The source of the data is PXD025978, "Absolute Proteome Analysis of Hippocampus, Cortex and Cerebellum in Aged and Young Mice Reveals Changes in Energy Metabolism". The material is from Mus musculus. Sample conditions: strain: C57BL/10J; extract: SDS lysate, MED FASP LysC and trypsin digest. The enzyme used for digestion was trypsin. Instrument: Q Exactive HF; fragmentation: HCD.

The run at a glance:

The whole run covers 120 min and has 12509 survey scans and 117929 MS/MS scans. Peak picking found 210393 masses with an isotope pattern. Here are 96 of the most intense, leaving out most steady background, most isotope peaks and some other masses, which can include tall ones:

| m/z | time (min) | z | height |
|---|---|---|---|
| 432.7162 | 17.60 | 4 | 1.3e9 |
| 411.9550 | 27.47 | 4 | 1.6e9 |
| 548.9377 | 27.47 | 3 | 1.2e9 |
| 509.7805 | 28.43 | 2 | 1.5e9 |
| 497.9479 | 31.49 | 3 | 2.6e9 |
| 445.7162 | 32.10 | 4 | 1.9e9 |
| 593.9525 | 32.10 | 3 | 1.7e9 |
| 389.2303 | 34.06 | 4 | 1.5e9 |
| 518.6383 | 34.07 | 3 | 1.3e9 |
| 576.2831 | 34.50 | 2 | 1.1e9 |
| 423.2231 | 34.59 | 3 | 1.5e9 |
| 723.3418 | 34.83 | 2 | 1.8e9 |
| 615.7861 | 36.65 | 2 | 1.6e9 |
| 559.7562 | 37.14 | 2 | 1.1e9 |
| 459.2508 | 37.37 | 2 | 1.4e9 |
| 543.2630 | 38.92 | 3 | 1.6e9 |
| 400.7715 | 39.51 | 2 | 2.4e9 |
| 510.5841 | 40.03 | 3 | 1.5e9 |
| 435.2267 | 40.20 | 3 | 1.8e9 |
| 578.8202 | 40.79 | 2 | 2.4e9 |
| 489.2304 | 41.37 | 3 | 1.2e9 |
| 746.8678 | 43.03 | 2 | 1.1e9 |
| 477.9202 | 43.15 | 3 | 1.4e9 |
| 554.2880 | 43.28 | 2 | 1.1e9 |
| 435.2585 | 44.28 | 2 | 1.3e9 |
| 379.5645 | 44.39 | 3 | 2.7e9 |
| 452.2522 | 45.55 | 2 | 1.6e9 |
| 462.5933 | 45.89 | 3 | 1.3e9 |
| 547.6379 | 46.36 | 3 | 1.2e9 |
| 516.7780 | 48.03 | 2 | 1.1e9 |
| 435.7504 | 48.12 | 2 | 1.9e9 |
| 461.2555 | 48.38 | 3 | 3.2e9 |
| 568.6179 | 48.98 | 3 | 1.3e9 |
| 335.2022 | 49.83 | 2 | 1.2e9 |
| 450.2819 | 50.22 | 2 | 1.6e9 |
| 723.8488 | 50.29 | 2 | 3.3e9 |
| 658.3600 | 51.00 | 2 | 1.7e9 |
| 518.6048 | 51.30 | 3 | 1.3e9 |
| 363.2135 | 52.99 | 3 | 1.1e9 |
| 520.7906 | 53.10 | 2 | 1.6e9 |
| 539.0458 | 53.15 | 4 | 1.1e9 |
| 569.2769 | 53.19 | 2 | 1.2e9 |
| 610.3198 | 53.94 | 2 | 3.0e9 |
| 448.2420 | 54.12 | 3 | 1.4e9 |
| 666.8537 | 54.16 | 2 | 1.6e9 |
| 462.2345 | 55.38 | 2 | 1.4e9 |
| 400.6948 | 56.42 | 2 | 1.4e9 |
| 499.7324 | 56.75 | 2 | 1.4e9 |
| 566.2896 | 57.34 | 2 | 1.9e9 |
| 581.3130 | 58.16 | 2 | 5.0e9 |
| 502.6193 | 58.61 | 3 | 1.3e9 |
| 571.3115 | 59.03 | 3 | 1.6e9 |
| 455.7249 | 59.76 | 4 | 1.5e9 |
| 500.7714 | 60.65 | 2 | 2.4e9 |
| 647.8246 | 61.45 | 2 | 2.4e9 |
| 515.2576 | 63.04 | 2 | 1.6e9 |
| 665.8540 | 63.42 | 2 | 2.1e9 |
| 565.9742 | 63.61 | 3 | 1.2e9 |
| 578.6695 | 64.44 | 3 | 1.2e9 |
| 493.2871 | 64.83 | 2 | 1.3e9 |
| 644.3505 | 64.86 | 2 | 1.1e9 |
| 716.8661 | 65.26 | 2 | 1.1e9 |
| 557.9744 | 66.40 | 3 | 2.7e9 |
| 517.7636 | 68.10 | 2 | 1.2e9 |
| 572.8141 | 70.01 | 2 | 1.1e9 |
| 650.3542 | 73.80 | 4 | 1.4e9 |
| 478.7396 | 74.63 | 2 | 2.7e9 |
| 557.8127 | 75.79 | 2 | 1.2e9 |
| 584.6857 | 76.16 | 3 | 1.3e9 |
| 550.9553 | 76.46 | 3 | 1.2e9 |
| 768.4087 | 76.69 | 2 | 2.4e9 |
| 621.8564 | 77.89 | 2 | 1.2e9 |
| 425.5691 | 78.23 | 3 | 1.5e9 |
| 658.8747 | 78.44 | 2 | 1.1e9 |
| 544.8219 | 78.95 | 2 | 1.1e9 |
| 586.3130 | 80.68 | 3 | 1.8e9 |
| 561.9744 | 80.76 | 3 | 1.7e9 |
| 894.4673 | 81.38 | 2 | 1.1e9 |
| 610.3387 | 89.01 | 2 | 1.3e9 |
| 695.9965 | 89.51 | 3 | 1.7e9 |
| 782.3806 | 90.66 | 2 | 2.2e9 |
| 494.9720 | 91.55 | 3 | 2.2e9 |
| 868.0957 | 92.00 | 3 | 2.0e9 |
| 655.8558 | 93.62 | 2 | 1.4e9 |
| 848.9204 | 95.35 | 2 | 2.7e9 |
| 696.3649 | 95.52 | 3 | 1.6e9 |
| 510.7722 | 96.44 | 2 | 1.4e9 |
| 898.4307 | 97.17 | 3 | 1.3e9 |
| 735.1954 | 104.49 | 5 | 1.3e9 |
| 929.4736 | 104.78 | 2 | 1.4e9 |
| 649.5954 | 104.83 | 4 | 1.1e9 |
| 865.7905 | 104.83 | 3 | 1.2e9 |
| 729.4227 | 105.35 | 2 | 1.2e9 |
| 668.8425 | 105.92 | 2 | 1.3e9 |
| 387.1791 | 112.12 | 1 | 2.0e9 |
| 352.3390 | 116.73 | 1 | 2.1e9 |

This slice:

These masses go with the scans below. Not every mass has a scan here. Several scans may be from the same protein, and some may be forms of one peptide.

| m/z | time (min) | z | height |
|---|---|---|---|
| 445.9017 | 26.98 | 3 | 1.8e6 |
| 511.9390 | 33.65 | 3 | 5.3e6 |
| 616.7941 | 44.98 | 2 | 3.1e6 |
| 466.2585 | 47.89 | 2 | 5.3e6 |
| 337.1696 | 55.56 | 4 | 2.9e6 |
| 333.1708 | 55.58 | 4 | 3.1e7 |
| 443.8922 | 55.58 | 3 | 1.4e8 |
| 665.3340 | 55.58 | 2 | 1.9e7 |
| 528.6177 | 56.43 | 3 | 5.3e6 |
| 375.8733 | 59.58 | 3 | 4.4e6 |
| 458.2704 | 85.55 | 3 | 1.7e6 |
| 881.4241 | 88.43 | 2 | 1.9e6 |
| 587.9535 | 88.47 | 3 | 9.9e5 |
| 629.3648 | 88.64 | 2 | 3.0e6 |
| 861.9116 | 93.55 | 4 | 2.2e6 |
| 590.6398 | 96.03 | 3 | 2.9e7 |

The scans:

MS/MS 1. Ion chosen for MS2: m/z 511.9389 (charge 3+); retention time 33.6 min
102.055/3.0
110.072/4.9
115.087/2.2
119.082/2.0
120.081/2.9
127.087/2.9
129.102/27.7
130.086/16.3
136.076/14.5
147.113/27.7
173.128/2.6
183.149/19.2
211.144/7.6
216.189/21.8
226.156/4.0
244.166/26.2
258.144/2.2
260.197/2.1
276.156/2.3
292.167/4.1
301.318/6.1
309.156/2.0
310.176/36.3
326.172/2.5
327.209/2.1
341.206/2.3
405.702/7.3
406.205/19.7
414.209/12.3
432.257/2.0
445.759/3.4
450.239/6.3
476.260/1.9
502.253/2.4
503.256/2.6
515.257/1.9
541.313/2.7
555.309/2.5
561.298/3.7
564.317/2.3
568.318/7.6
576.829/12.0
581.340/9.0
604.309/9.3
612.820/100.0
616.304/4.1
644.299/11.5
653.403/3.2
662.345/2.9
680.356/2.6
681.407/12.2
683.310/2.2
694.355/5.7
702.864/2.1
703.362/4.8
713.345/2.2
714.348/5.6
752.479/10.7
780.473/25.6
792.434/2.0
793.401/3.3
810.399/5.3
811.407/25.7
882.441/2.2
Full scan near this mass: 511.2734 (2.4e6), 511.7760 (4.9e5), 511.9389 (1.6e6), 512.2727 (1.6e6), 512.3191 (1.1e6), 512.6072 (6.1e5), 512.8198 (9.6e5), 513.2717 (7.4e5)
Peaks accounted for: 147.113 is y1+, 310.176 is y2+, 445.759 is y7++, 414.209 is b4+, 515.257 is b5+, 644.299 is b6+, 450.239 is b8++, 555.309 is b10++, 612.820 is b11++, 694.355 is b12++, 129.102 is y1-H2O+, 130.086 is y1-NH3+, 292.167 is y2-H2O+, 680.356 is y12-H2O++, 882.441 is b8-NH3+, 604.309 is b11-NH3++, 616.304 is a6+, 183.149 is internal-PL-CO, 211.144 is internal-PL, 326.172 is internal-PLD, 102.055 is immonium E, 136.076 is immonium Y
Candidate peptides: {"RAADTEVRPLDYK": "99%"}
Source protein: Zinc finger ZZ-type and EF-hand domain-containing protein 1 (Zzef1, Q5SSH7)

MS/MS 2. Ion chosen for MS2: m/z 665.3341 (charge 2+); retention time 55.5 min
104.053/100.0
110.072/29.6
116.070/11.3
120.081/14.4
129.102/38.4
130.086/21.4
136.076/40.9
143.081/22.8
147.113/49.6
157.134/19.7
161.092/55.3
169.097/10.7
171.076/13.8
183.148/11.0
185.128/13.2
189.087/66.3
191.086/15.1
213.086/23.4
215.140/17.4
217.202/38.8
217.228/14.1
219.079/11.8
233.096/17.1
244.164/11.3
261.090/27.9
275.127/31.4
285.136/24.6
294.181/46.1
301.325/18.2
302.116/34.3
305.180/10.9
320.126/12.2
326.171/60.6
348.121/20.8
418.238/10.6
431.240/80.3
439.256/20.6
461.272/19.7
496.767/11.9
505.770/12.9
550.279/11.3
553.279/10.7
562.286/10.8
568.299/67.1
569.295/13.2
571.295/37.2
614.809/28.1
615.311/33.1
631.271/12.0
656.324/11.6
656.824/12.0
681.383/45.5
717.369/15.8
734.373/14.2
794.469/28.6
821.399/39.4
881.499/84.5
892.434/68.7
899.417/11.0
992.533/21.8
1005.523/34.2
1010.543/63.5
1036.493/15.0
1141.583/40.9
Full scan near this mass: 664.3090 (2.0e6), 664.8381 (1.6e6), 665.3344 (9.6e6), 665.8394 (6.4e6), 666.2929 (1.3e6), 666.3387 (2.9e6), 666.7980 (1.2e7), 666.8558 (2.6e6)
Peaks accounted for: 147.113 is y1+, 294.181 is y2+, 431.240 is y3+, 568.299 is y4+, 681.383 is y5+, 794.469 is y6+, 881.499 is y7+, 1010.543 is y8+, 505.770 is y8++, 1141.583 is y9+, 571.295 is y9++, 614.809 is y10++, 189.087 is b2+, 320.126 is b3+, 1036.493 is b9+, 129.102 is y1-H2O+, 130.086 is y1-NH3+, 992.533 is y8-H2O+, 496.767 is y8-H2O++, 562.286 is y9-H2O++, 171.076 is b2-H2O+, 302.116 is b3-H2O+, 631.271 is b6-H2O+, 161.092 is a2+, 656.324 is precursor-H2O++, 656.824 is precursor-NH3++, 191.086 is internal-SM-CO, 219.079 is internal-SM, 233.096 is internal-ME-CO, 261.090 is internal-ME, 275.127 is internal-HH, 285.136 is internal-HF, 348.121 is internal-SME, 104.053 is immonium M, 110.072 is immonium H, 120.081 is immonium F, 615.311 is y10++ isotope
Candidate peptides: {"TSMESLIHHFK": "99%"}
Source protein: NADH dehydrogenase [ubiquinone] iron-sulfur protein 2, mitochondrial (Ndufs2, Q91WD5)

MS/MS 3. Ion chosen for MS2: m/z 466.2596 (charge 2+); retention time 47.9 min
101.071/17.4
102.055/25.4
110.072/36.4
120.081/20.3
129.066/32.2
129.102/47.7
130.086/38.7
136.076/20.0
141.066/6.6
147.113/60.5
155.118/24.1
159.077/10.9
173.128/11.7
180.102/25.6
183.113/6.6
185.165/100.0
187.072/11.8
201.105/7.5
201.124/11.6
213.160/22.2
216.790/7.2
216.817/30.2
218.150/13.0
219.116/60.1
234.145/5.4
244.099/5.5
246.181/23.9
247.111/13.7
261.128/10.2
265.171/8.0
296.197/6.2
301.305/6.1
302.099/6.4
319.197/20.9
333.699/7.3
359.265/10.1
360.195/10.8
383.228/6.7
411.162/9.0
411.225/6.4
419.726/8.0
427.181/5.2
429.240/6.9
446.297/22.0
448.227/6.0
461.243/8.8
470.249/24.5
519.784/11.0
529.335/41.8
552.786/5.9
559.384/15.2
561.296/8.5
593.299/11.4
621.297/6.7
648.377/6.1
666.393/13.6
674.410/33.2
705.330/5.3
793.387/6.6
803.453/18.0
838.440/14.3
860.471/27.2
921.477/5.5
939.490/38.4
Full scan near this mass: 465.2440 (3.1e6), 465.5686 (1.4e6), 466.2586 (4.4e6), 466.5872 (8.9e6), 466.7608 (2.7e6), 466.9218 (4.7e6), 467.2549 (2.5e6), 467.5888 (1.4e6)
Peaks accounted for: 147.113 is y1+, 246.181 is y2+, 359.265 is y3+, 446.297 is y4+, 559.384 is y5+, 674.410 is y6+, 803.453 is y7+, 860.471 is y8+, 129.066 is b2+, 129.102 is y1-H2O+, 130.086 is y1-NH3+, 101.071 is a2+, 302.099 is internal-GED, 102.055 is immonium E
Candidate peptides: {"AGEDLSIVK": "99%"}
Source protein: Zinc finger ZZ-type and EF-hand domain-containing protein 1 (Zzef1, Q5SSH7)
Probably co-isolated: VIM(ox)VTGDHPITAK, charge 3, m/z 466.59; its peaks: 213.160 is b2+, 218.150 is y2+, 319.197 is y3+, 360.195 is b3+, 529.335 is y5+, 666.393 is y6+, 838.440 is y8+, 939.490 is y9+

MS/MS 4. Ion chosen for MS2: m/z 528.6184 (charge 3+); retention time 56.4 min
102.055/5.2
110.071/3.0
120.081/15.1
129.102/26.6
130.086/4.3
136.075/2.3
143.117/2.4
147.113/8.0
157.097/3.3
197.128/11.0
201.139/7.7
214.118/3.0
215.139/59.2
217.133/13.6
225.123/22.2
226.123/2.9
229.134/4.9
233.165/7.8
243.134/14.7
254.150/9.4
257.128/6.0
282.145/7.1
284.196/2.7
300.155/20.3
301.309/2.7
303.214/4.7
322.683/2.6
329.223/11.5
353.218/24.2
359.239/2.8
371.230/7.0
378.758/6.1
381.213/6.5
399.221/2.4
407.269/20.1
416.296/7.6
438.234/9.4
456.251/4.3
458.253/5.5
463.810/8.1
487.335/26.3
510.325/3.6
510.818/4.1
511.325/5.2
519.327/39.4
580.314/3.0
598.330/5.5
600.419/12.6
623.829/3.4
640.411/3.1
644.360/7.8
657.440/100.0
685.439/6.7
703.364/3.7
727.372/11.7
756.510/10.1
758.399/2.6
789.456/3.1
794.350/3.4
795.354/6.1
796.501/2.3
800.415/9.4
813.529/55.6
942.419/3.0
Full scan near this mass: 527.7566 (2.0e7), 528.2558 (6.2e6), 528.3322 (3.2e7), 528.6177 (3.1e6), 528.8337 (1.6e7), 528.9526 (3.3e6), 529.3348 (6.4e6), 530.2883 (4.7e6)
Peaks accounted for: 147.113 is y1+, 644.360 is y6+, 322.683 is y6++, 758.399 is y7+, 456.251 is b4+, 598.330 is b6+, 727.372 is b7+, 129.102 is y1-H2O+, 130.086 is y1-NH3+, 580.314 is b6-H2O+, 102.055 is immonium E
Candidate peptides: {"RGLEAAEVNPESLAK": "90%"}
Source protein: Zinc finger ZZ-type and EF-hand domain-containing protein 1 (Zzef1, Q5SSH7)
Probably co-isolated: ELGVGLALRK, charge 2, m/z 528.33; its peaks: 243.134 is b2+, 300.155 is b3+, 303.214 is y2+, 399.221 is b4+, 416.296 is y3+, 487.335 is y4+, 600.419 is y5+, 657.440 is y6+, 756.510 is y7+, 813.529 is y8+

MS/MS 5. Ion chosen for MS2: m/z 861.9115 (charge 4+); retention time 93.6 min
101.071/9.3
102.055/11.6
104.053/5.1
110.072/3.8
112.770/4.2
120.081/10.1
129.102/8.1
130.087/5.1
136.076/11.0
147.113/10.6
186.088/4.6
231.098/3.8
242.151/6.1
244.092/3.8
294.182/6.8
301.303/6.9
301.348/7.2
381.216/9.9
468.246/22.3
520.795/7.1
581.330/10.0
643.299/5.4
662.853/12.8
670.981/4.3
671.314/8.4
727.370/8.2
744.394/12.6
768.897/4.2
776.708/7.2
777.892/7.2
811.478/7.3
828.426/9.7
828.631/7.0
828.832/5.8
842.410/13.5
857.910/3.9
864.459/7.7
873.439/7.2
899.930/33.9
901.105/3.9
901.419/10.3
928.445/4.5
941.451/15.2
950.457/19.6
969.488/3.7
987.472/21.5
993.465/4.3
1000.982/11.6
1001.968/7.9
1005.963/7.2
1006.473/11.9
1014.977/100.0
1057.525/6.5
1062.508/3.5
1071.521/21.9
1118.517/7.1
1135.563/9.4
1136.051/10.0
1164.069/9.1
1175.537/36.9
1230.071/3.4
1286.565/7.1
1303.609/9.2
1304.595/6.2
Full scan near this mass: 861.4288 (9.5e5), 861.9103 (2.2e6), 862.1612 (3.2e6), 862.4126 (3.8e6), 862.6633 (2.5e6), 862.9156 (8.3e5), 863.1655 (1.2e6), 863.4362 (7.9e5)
Peaks accounted for: 147.113 is y1+, 294.182 is y2+, 381.216 is y3+, 468.246 is y4+, 581.330 is y5+, 744.394 is y6+, 873.439 is y7+, 987.472 is y8+, 1118.517 is y9+, 1175.537 is y10+, 1303.609 is y11+, 811.478 is b7+, 662.853 is b11++, 727.370 is b12++, 777.892 is b13++, 842.410 is b14++, 899.930 is b15++, 950.457 is b16++, 1014.977 is b17++, 1071.521 is b18++, 1135.563 is b19++, 1164.069 is b20++, 129.102 is y1-H2O+, 130.087 is y1-NH3+, 1286.565 is y11-NH3+, 643.299 is y11-H2O++, 768.897 is b13-H2O++, 941.451 is b16-H2O++, 1005.963 is b17-H2O++, 1006.473 is b17-NH3++, 1062.508 is b18-H2O++, 186.088 is internal-QG, 231.098 is internal-ET, 242.151 is internal-LQ, 244.092 is internal-QD, 101.071 is immonium Q, 102.055 is immonium E, 104.053 is immonium M, 120.081 is immonium F, 136.076 is immonium Y
Candidate peptides: {"AIERLLDRNQDETEDTELQGMNEYLSSFK": "99%"}
Source protein: Chromodomain-helicase-DNA-binding protein 4 (Chd4, Q6PDQ2)

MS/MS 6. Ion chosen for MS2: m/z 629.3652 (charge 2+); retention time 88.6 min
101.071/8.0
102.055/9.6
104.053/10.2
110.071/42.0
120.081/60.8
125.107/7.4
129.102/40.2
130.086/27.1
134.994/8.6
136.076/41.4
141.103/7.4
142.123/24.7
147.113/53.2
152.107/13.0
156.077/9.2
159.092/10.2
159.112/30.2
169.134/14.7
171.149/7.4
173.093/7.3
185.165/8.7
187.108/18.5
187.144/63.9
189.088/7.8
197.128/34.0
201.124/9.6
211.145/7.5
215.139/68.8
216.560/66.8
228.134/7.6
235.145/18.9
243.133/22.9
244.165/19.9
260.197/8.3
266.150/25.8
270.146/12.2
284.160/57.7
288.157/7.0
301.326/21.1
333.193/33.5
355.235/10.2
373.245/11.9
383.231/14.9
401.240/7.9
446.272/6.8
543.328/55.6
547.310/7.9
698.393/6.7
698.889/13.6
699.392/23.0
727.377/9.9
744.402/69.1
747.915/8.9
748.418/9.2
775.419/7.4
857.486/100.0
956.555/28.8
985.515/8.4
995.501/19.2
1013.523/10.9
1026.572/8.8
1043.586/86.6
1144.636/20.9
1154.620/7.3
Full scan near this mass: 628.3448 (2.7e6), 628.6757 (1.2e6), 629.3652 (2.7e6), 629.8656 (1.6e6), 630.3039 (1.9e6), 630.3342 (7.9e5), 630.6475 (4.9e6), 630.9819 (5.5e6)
Peaks accounted for: 147.113 is y1+, 333.193 is y2+, 446.272 is y3+, 543.328 is y4+, 744.402 is y6+, 857.486 is y7+, 956.555 is y8+, 1043.586 is y9+, 1144.636 is y10+, 215.139 is b2+, 401.240 is b4+, 129.102 is y1-H2O+, 130.086 is y1-NH3+, 727.377 is y6-NH3+, 197.128 is b2-H2O+, 284.160 is b3-H2O+, 383.231 is b4-H2O+, 187.144 is a2+, 373.245 is a4+, 159.112 is internal-SV-CO, 187.108 is internal-SV, 189.088 is internal-TS, 211.145 is internal-PL, 228.134 is internal-LN, 270.146 is internal-TSV-H2O, 288.157 is internal-TSV, 159.092 is immonium W
Candidate peptides: {"LTSVLNSPLWK": "99%"}
Source protein: Zinc finger ZZ-type and EF-hand domain-containing protein 1 (Zzef1, Q5SSH7)

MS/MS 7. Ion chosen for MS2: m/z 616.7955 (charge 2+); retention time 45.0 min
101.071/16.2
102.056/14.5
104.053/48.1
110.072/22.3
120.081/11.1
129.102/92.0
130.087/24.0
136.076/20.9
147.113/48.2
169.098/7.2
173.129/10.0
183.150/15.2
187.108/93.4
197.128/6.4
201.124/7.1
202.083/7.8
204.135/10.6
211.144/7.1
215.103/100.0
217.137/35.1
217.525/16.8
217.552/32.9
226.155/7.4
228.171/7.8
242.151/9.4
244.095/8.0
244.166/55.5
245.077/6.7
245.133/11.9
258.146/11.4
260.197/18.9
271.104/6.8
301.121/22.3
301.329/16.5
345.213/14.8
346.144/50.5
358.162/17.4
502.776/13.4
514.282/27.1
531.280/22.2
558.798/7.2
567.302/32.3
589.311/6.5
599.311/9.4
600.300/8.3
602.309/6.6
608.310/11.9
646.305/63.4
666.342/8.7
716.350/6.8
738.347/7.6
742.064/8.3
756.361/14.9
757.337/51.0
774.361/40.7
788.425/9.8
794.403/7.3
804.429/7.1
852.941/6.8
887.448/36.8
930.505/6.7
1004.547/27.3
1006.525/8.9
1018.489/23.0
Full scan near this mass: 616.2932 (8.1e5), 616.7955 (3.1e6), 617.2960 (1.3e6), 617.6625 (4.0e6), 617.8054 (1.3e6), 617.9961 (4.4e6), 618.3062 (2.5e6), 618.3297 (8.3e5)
Peaks accounted for: 147.113 is y1+, 244.166 is y2+, 345.213 is y3+, 531.280 is y5+, 646.305 is y6+, 774.361 is y7+, 887.448 is y8+, 1018.489 is y9+, 215.103 is b2+, 346.144 is b3+, 129.102 is y1-H2O+, 130.087 is y1-NH3+, 226.155 is y2-H2O+, 757.337 is y7-NH3+, 187.108 is a2+, 217.137 is internal-ML-CO, 242.151 is internal-LQ, 244.095 is internal-QN(deam), 245.133 is internal-ML, 101.071 is immonium Q, 102.056 is immonium E, 104.053 is immonium M
Candidate peptides: {"DVMLQN(deam)GETPK": "99%"}
Source protein: Chromodomain-helicase-DNA-binding protein 4 (Chd4, Q6PDQ2)

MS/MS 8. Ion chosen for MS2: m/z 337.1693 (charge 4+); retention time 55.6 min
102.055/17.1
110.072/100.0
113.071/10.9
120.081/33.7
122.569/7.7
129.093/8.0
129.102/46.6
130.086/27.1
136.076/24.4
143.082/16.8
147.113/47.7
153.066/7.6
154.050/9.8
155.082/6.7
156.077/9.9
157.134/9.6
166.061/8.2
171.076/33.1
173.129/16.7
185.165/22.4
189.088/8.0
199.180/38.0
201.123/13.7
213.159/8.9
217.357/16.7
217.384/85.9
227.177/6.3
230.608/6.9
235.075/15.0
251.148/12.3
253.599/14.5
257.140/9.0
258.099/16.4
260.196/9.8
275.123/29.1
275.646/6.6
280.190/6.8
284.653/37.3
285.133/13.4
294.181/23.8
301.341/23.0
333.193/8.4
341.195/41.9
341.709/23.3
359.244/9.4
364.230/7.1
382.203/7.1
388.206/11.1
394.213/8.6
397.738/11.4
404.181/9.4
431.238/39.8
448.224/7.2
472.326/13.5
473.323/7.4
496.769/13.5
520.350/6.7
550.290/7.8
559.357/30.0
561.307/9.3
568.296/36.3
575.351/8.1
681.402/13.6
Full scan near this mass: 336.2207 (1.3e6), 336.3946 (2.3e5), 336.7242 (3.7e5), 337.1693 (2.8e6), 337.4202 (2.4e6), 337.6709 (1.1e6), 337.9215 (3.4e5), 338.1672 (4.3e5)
Against scan 2, the neutral mass is about 15.99 Da heavier. Recurring here: that scan's b2+, y1+, y2+, y3+ and y4+.
Peaks accounted for: 147.113 is y1+, 294.181 is y2+, 431.238 is y3+, 568.296 is y4+, 284.653 is y4++, 341.195 is y5++, 397.738 is y6++, 189.088 is b2+, 129.102 is y1-H2O+, 130.086 is y1-NH3+, 550.290 is y4-H2O+, 496.769 is y8-H2O++, 171.076 is b2-H2O+, 388.206 is internal-IHH, 102.055 is immonium E, 110.072 is immonium H, 120.081 is immonium F
Candidate peptides: {"TSM(ox)ESLIHHFK": "99%"}
Source protein: NADH dehydrogenase [ubiquinone] iron-sulfur protein 2, mitochondrial (Ndufs2, Q91WD5)

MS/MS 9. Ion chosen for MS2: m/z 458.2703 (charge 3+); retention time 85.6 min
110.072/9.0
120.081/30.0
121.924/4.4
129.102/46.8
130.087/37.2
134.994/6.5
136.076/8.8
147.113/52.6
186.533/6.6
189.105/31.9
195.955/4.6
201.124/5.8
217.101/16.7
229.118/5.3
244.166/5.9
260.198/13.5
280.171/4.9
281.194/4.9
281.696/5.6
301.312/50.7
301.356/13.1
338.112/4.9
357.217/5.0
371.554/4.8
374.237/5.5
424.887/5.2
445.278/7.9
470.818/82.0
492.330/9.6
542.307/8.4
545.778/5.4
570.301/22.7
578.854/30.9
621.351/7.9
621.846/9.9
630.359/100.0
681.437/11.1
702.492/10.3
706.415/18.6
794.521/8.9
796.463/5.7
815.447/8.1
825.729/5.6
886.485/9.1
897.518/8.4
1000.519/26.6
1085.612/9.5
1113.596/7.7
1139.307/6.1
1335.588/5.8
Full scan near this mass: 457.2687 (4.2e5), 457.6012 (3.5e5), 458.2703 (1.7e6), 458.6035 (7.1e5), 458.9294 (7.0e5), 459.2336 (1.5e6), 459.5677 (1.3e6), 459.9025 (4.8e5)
Peaks accounted for: 147.113 is y1+, 260.198 is y2+, 374.237 is y3+, 445.278 is y4+, 470.818 is y8++, 578.854 is y10++, 630.359 is y11++, 217.101 is b2+, 815.447 is b7+, 1113.596 is b10+, 129.102 is y1-H2O+, 130.087 is y1-NH3+, 357.217 is y3-NH3+, 621.351 is y11-H2O++, 621.846 is y11-NH3++, 189.105 is a2+, 1085.612 is a10+, 201.124 is internal-DI-CO, 229.118 is internal-DI
Candidate peptides: {"ICTDIRLLANLK": "99%"}
Source protein: Adenylosuccinate lyase (Adsl, P54822)

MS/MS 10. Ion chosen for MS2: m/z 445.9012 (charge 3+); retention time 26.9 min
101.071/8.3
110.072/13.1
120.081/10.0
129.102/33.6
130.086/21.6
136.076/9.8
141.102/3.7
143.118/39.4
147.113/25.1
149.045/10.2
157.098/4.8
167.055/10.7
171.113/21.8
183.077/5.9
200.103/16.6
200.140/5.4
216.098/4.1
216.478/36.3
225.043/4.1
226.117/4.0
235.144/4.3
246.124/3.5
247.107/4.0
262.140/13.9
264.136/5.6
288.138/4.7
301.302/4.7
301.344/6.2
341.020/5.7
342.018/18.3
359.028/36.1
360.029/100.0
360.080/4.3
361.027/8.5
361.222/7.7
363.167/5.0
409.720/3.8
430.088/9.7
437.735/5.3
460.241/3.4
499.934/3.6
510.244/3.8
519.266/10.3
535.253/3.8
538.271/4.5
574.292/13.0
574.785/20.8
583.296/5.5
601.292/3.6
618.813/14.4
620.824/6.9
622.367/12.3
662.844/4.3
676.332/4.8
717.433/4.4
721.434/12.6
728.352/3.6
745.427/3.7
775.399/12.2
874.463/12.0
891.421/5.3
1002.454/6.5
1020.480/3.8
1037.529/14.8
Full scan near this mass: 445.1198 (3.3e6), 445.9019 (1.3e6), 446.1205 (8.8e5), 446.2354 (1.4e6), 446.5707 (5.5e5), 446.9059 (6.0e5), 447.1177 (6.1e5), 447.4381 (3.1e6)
Peaks accounted for: 147.113 is y1+, 262.140 is y2+, 676.332 is y5+, 775.399 is y6+, 874.463 is y7+, 437.735 is y7++, 1037.529 is y8+, 519.266 is y8++, 583.296 is y9++, 618.813 is y10++, 171.113 is b2+, 129.102 is y1-H2O+, 130.086 is y1-NH3+, 574.292 is y9-H2O++, 574.785 is y9-NH3++, 143.118 is a2+, 363.167 is internal-AQY, 101.071 is immonium Q, 136.076 is immonium Y
Candidate peptides: {"VAQYVVREEDK": "99%"}
Source protein: a variant or close relative of Chromodomain-helicase-DNA-binding protein 4 (Chd4, Q6PDQ2)

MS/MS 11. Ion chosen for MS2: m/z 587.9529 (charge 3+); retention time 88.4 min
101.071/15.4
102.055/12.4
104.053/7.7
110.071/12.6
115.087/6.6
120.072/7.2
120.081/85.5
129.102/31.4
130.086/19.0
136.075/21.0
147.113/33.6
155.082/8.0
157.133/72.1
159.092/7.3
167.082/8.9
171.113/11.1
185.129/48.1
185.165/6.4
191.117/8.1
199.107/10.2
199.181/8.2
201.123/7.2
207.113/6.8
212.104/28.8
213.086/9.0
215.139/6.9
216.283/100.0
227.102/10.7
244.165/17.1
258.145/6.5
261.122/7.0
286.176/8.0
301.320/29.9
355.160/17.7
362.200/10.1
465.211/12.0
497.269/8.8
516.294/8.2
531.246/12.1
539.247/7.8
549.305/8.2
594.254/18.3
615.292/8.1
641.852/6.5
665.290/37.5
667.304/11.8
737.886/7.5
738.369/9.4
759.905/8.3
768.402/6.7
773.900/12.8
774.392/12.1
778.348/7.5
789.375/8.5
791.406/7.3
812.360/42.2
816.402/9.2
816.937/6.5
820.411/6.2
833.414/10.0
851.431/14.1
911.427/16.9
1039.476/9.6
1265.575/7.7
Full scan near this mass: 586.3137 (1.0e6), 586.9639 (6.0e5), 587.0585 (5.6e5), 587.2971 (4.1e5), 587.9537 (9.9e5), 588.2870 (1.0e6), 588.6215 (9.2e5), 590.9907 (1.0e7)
Peaks accounted for: 147.113 is y1+, 362.200 is y3+, 465.211 is y4+, 594.254 is y5+, 665.290 is y6+, 812.360 is y7+, 911.427 is y8+, 1039.476 is y9+, 1265.575 is y11+, 789.375 is y14++, 185.129 is b2+, 286.176 is b3+, 497.269 is b5+, 851.431 is b8+, 129.102 is y1-H2O+, 130.086 is y1-NH3+, 258.145 is y2-NH3+, 833.414 is b8-H2O+, 157.133 is a2+, 171.113 is internal-TP-CO, 199.107 is internal-TP, 212.104 is internal-PN, 215.139 is internal-IT, 227.102 is internal-PE, 355.160 is internal-PEQ, 101.071 is immonium Q, 102.055 is immonium E, 120.081 is immonium F
Candidate peptides: {"AITPNPEQVFAECSQK": "99%"}
Source protein: Zinc finger ZZ-type and EF-hand domain-containing protein 1 (Zzef1, Q5SSH7)

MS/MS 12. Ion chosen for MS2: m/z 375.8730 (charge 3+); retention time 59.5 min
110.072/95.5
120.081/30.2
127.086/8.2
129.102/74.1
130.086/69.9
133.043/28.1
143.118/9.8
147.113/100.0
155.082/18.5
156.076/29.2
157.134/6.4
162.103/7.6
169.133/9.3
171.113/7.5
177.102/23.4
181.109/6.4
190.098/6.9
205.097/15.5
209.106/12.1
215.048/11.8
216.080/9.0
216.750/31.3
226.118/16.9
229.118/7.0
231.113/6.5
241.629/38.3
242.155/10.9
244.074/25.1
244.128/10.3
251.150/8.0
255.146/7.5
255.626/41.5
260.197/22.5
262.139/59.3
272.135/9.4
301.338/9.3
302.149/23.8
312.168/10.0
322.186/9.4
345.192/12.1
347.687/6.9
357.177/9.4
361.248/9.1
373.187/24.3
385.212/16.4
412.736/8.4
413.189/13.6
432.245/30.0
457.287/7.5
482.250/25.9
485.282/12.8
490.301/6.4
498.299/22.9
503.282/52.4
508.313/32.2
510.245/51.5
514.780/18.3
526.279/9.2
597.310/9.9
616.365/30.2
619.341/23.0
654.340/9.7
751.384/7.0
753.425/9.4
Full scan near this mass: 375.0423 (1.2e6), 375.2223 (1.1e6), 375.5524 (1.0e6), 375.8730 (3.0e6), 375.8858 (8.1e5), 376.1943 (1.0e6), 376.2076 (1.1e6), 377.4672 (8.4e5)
Peaks accounted for: 147.113 is y1+, 262.139 is y2+, 432.245 is y4+, 503.282 is y5+, 616.365 is y6+, 753.425 is y7+, 412.736 is y8++, 514.780 is y10++, 155.082 is b2+, 302.149 is b3+, 373.187 is b4+, 510.245 is b5+, 255.626 is b5++, 312.168 is b6++, 347.687 is b7++, 751.384 is b8+, 129.102 is y1-H2O+, 130.086 is y1-NH3+, 244.128 is y2-H2O+, 127.086 is a2+, 345.192 is a4+, 482.250 is a5+, 143.118 is internal-GL-CO, 171.113 is internal-GL, 177.102 is internal-GF-CO, 205.097 is internal-GF, 229.118 is internal-LD, 251.150 is internal-HL, 322.186 is internal-AHL, 357.177 is internal-AGLD, 110.072 is immonium H, 120.081 is immonium F
Candidate peptides: {"PGFAHLAGLDK": "99%"}
Source protein: NADH dehydrogenase [ubiquinone] iron-sulfur protein 2, mitochondrial (Ndufs2, Q91WD5)

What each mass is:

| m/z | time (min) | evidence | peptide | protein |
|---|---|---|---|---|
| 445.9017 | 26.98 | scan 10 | VAQYVVREEDK | a variant or close relative of Chd4 |
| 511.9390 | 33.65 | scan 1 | RAADTEVRPLDYK | Zzef1 |
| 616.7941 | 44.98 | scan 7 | DVMLQN(deam)GETPK | Chd4 |
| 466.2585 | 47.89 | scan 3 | AGEDLSIVK | Zzef1 |
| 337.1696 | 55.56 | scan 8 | TSM(ox)ESLIHHFK | Ndufs2 |
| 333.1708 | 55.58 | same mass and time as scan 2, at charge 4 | TSMESLIHHFK | Ndufs2 |
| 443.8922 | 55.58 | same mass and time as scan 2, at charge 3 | TSMESLIHHFK | Ndufs2 |
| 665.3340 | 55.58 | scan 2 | TSMESLIHHFK | Ndufs2 |
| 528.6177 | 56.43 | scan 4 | RGLEAAEVNPESLAK | Zzef1 |
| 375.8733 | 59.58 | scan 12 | PGFAHLAGLDK | Ndufs2 |
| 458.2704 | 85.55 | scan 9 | ICTDIRLLANLK | Adsl |
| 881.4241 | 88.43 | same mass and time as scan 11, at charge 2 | AITPNPEQVFAECSQK | Zzef1 |
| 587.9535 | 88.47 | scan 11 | AITPNPEQVFAECSQK | Zzef1 |
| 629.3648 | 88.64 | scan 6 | LTSVLNSPLWK | Zzef1 |
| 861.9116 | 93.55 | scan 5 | AIERLLDRNQDETEDTELQGMNEYLSSFK | Chd4 |
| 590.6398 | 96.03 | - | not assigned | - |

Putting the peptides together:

- Scans 1, 3, 4, 6 and 11: 5 peptides of Zinc finger ZZ-type and EF-hand domain-containing protein 1 (Zzef1, Q5SSH7). These scans cover residues 1241-1251, 1404-1418, 2000-2012, 2017-2025 and 2064-2079 of its 2924 residues.
- Scans 2, 8 and 12: 2 peptides of NADH dehydrogenase [ubiquinone] iron-sulfur protein 2, mitochondrial (Ndufs2, Q91WD5). These scans cover residues 373-383 and 427-437 of its 463 residues.
- Scans 5, 7 and 10: 3 peptides of Chromodomain-helicase-DNA-binding protein 4 (Chd4, Q6PDQ2) or of its close relatives.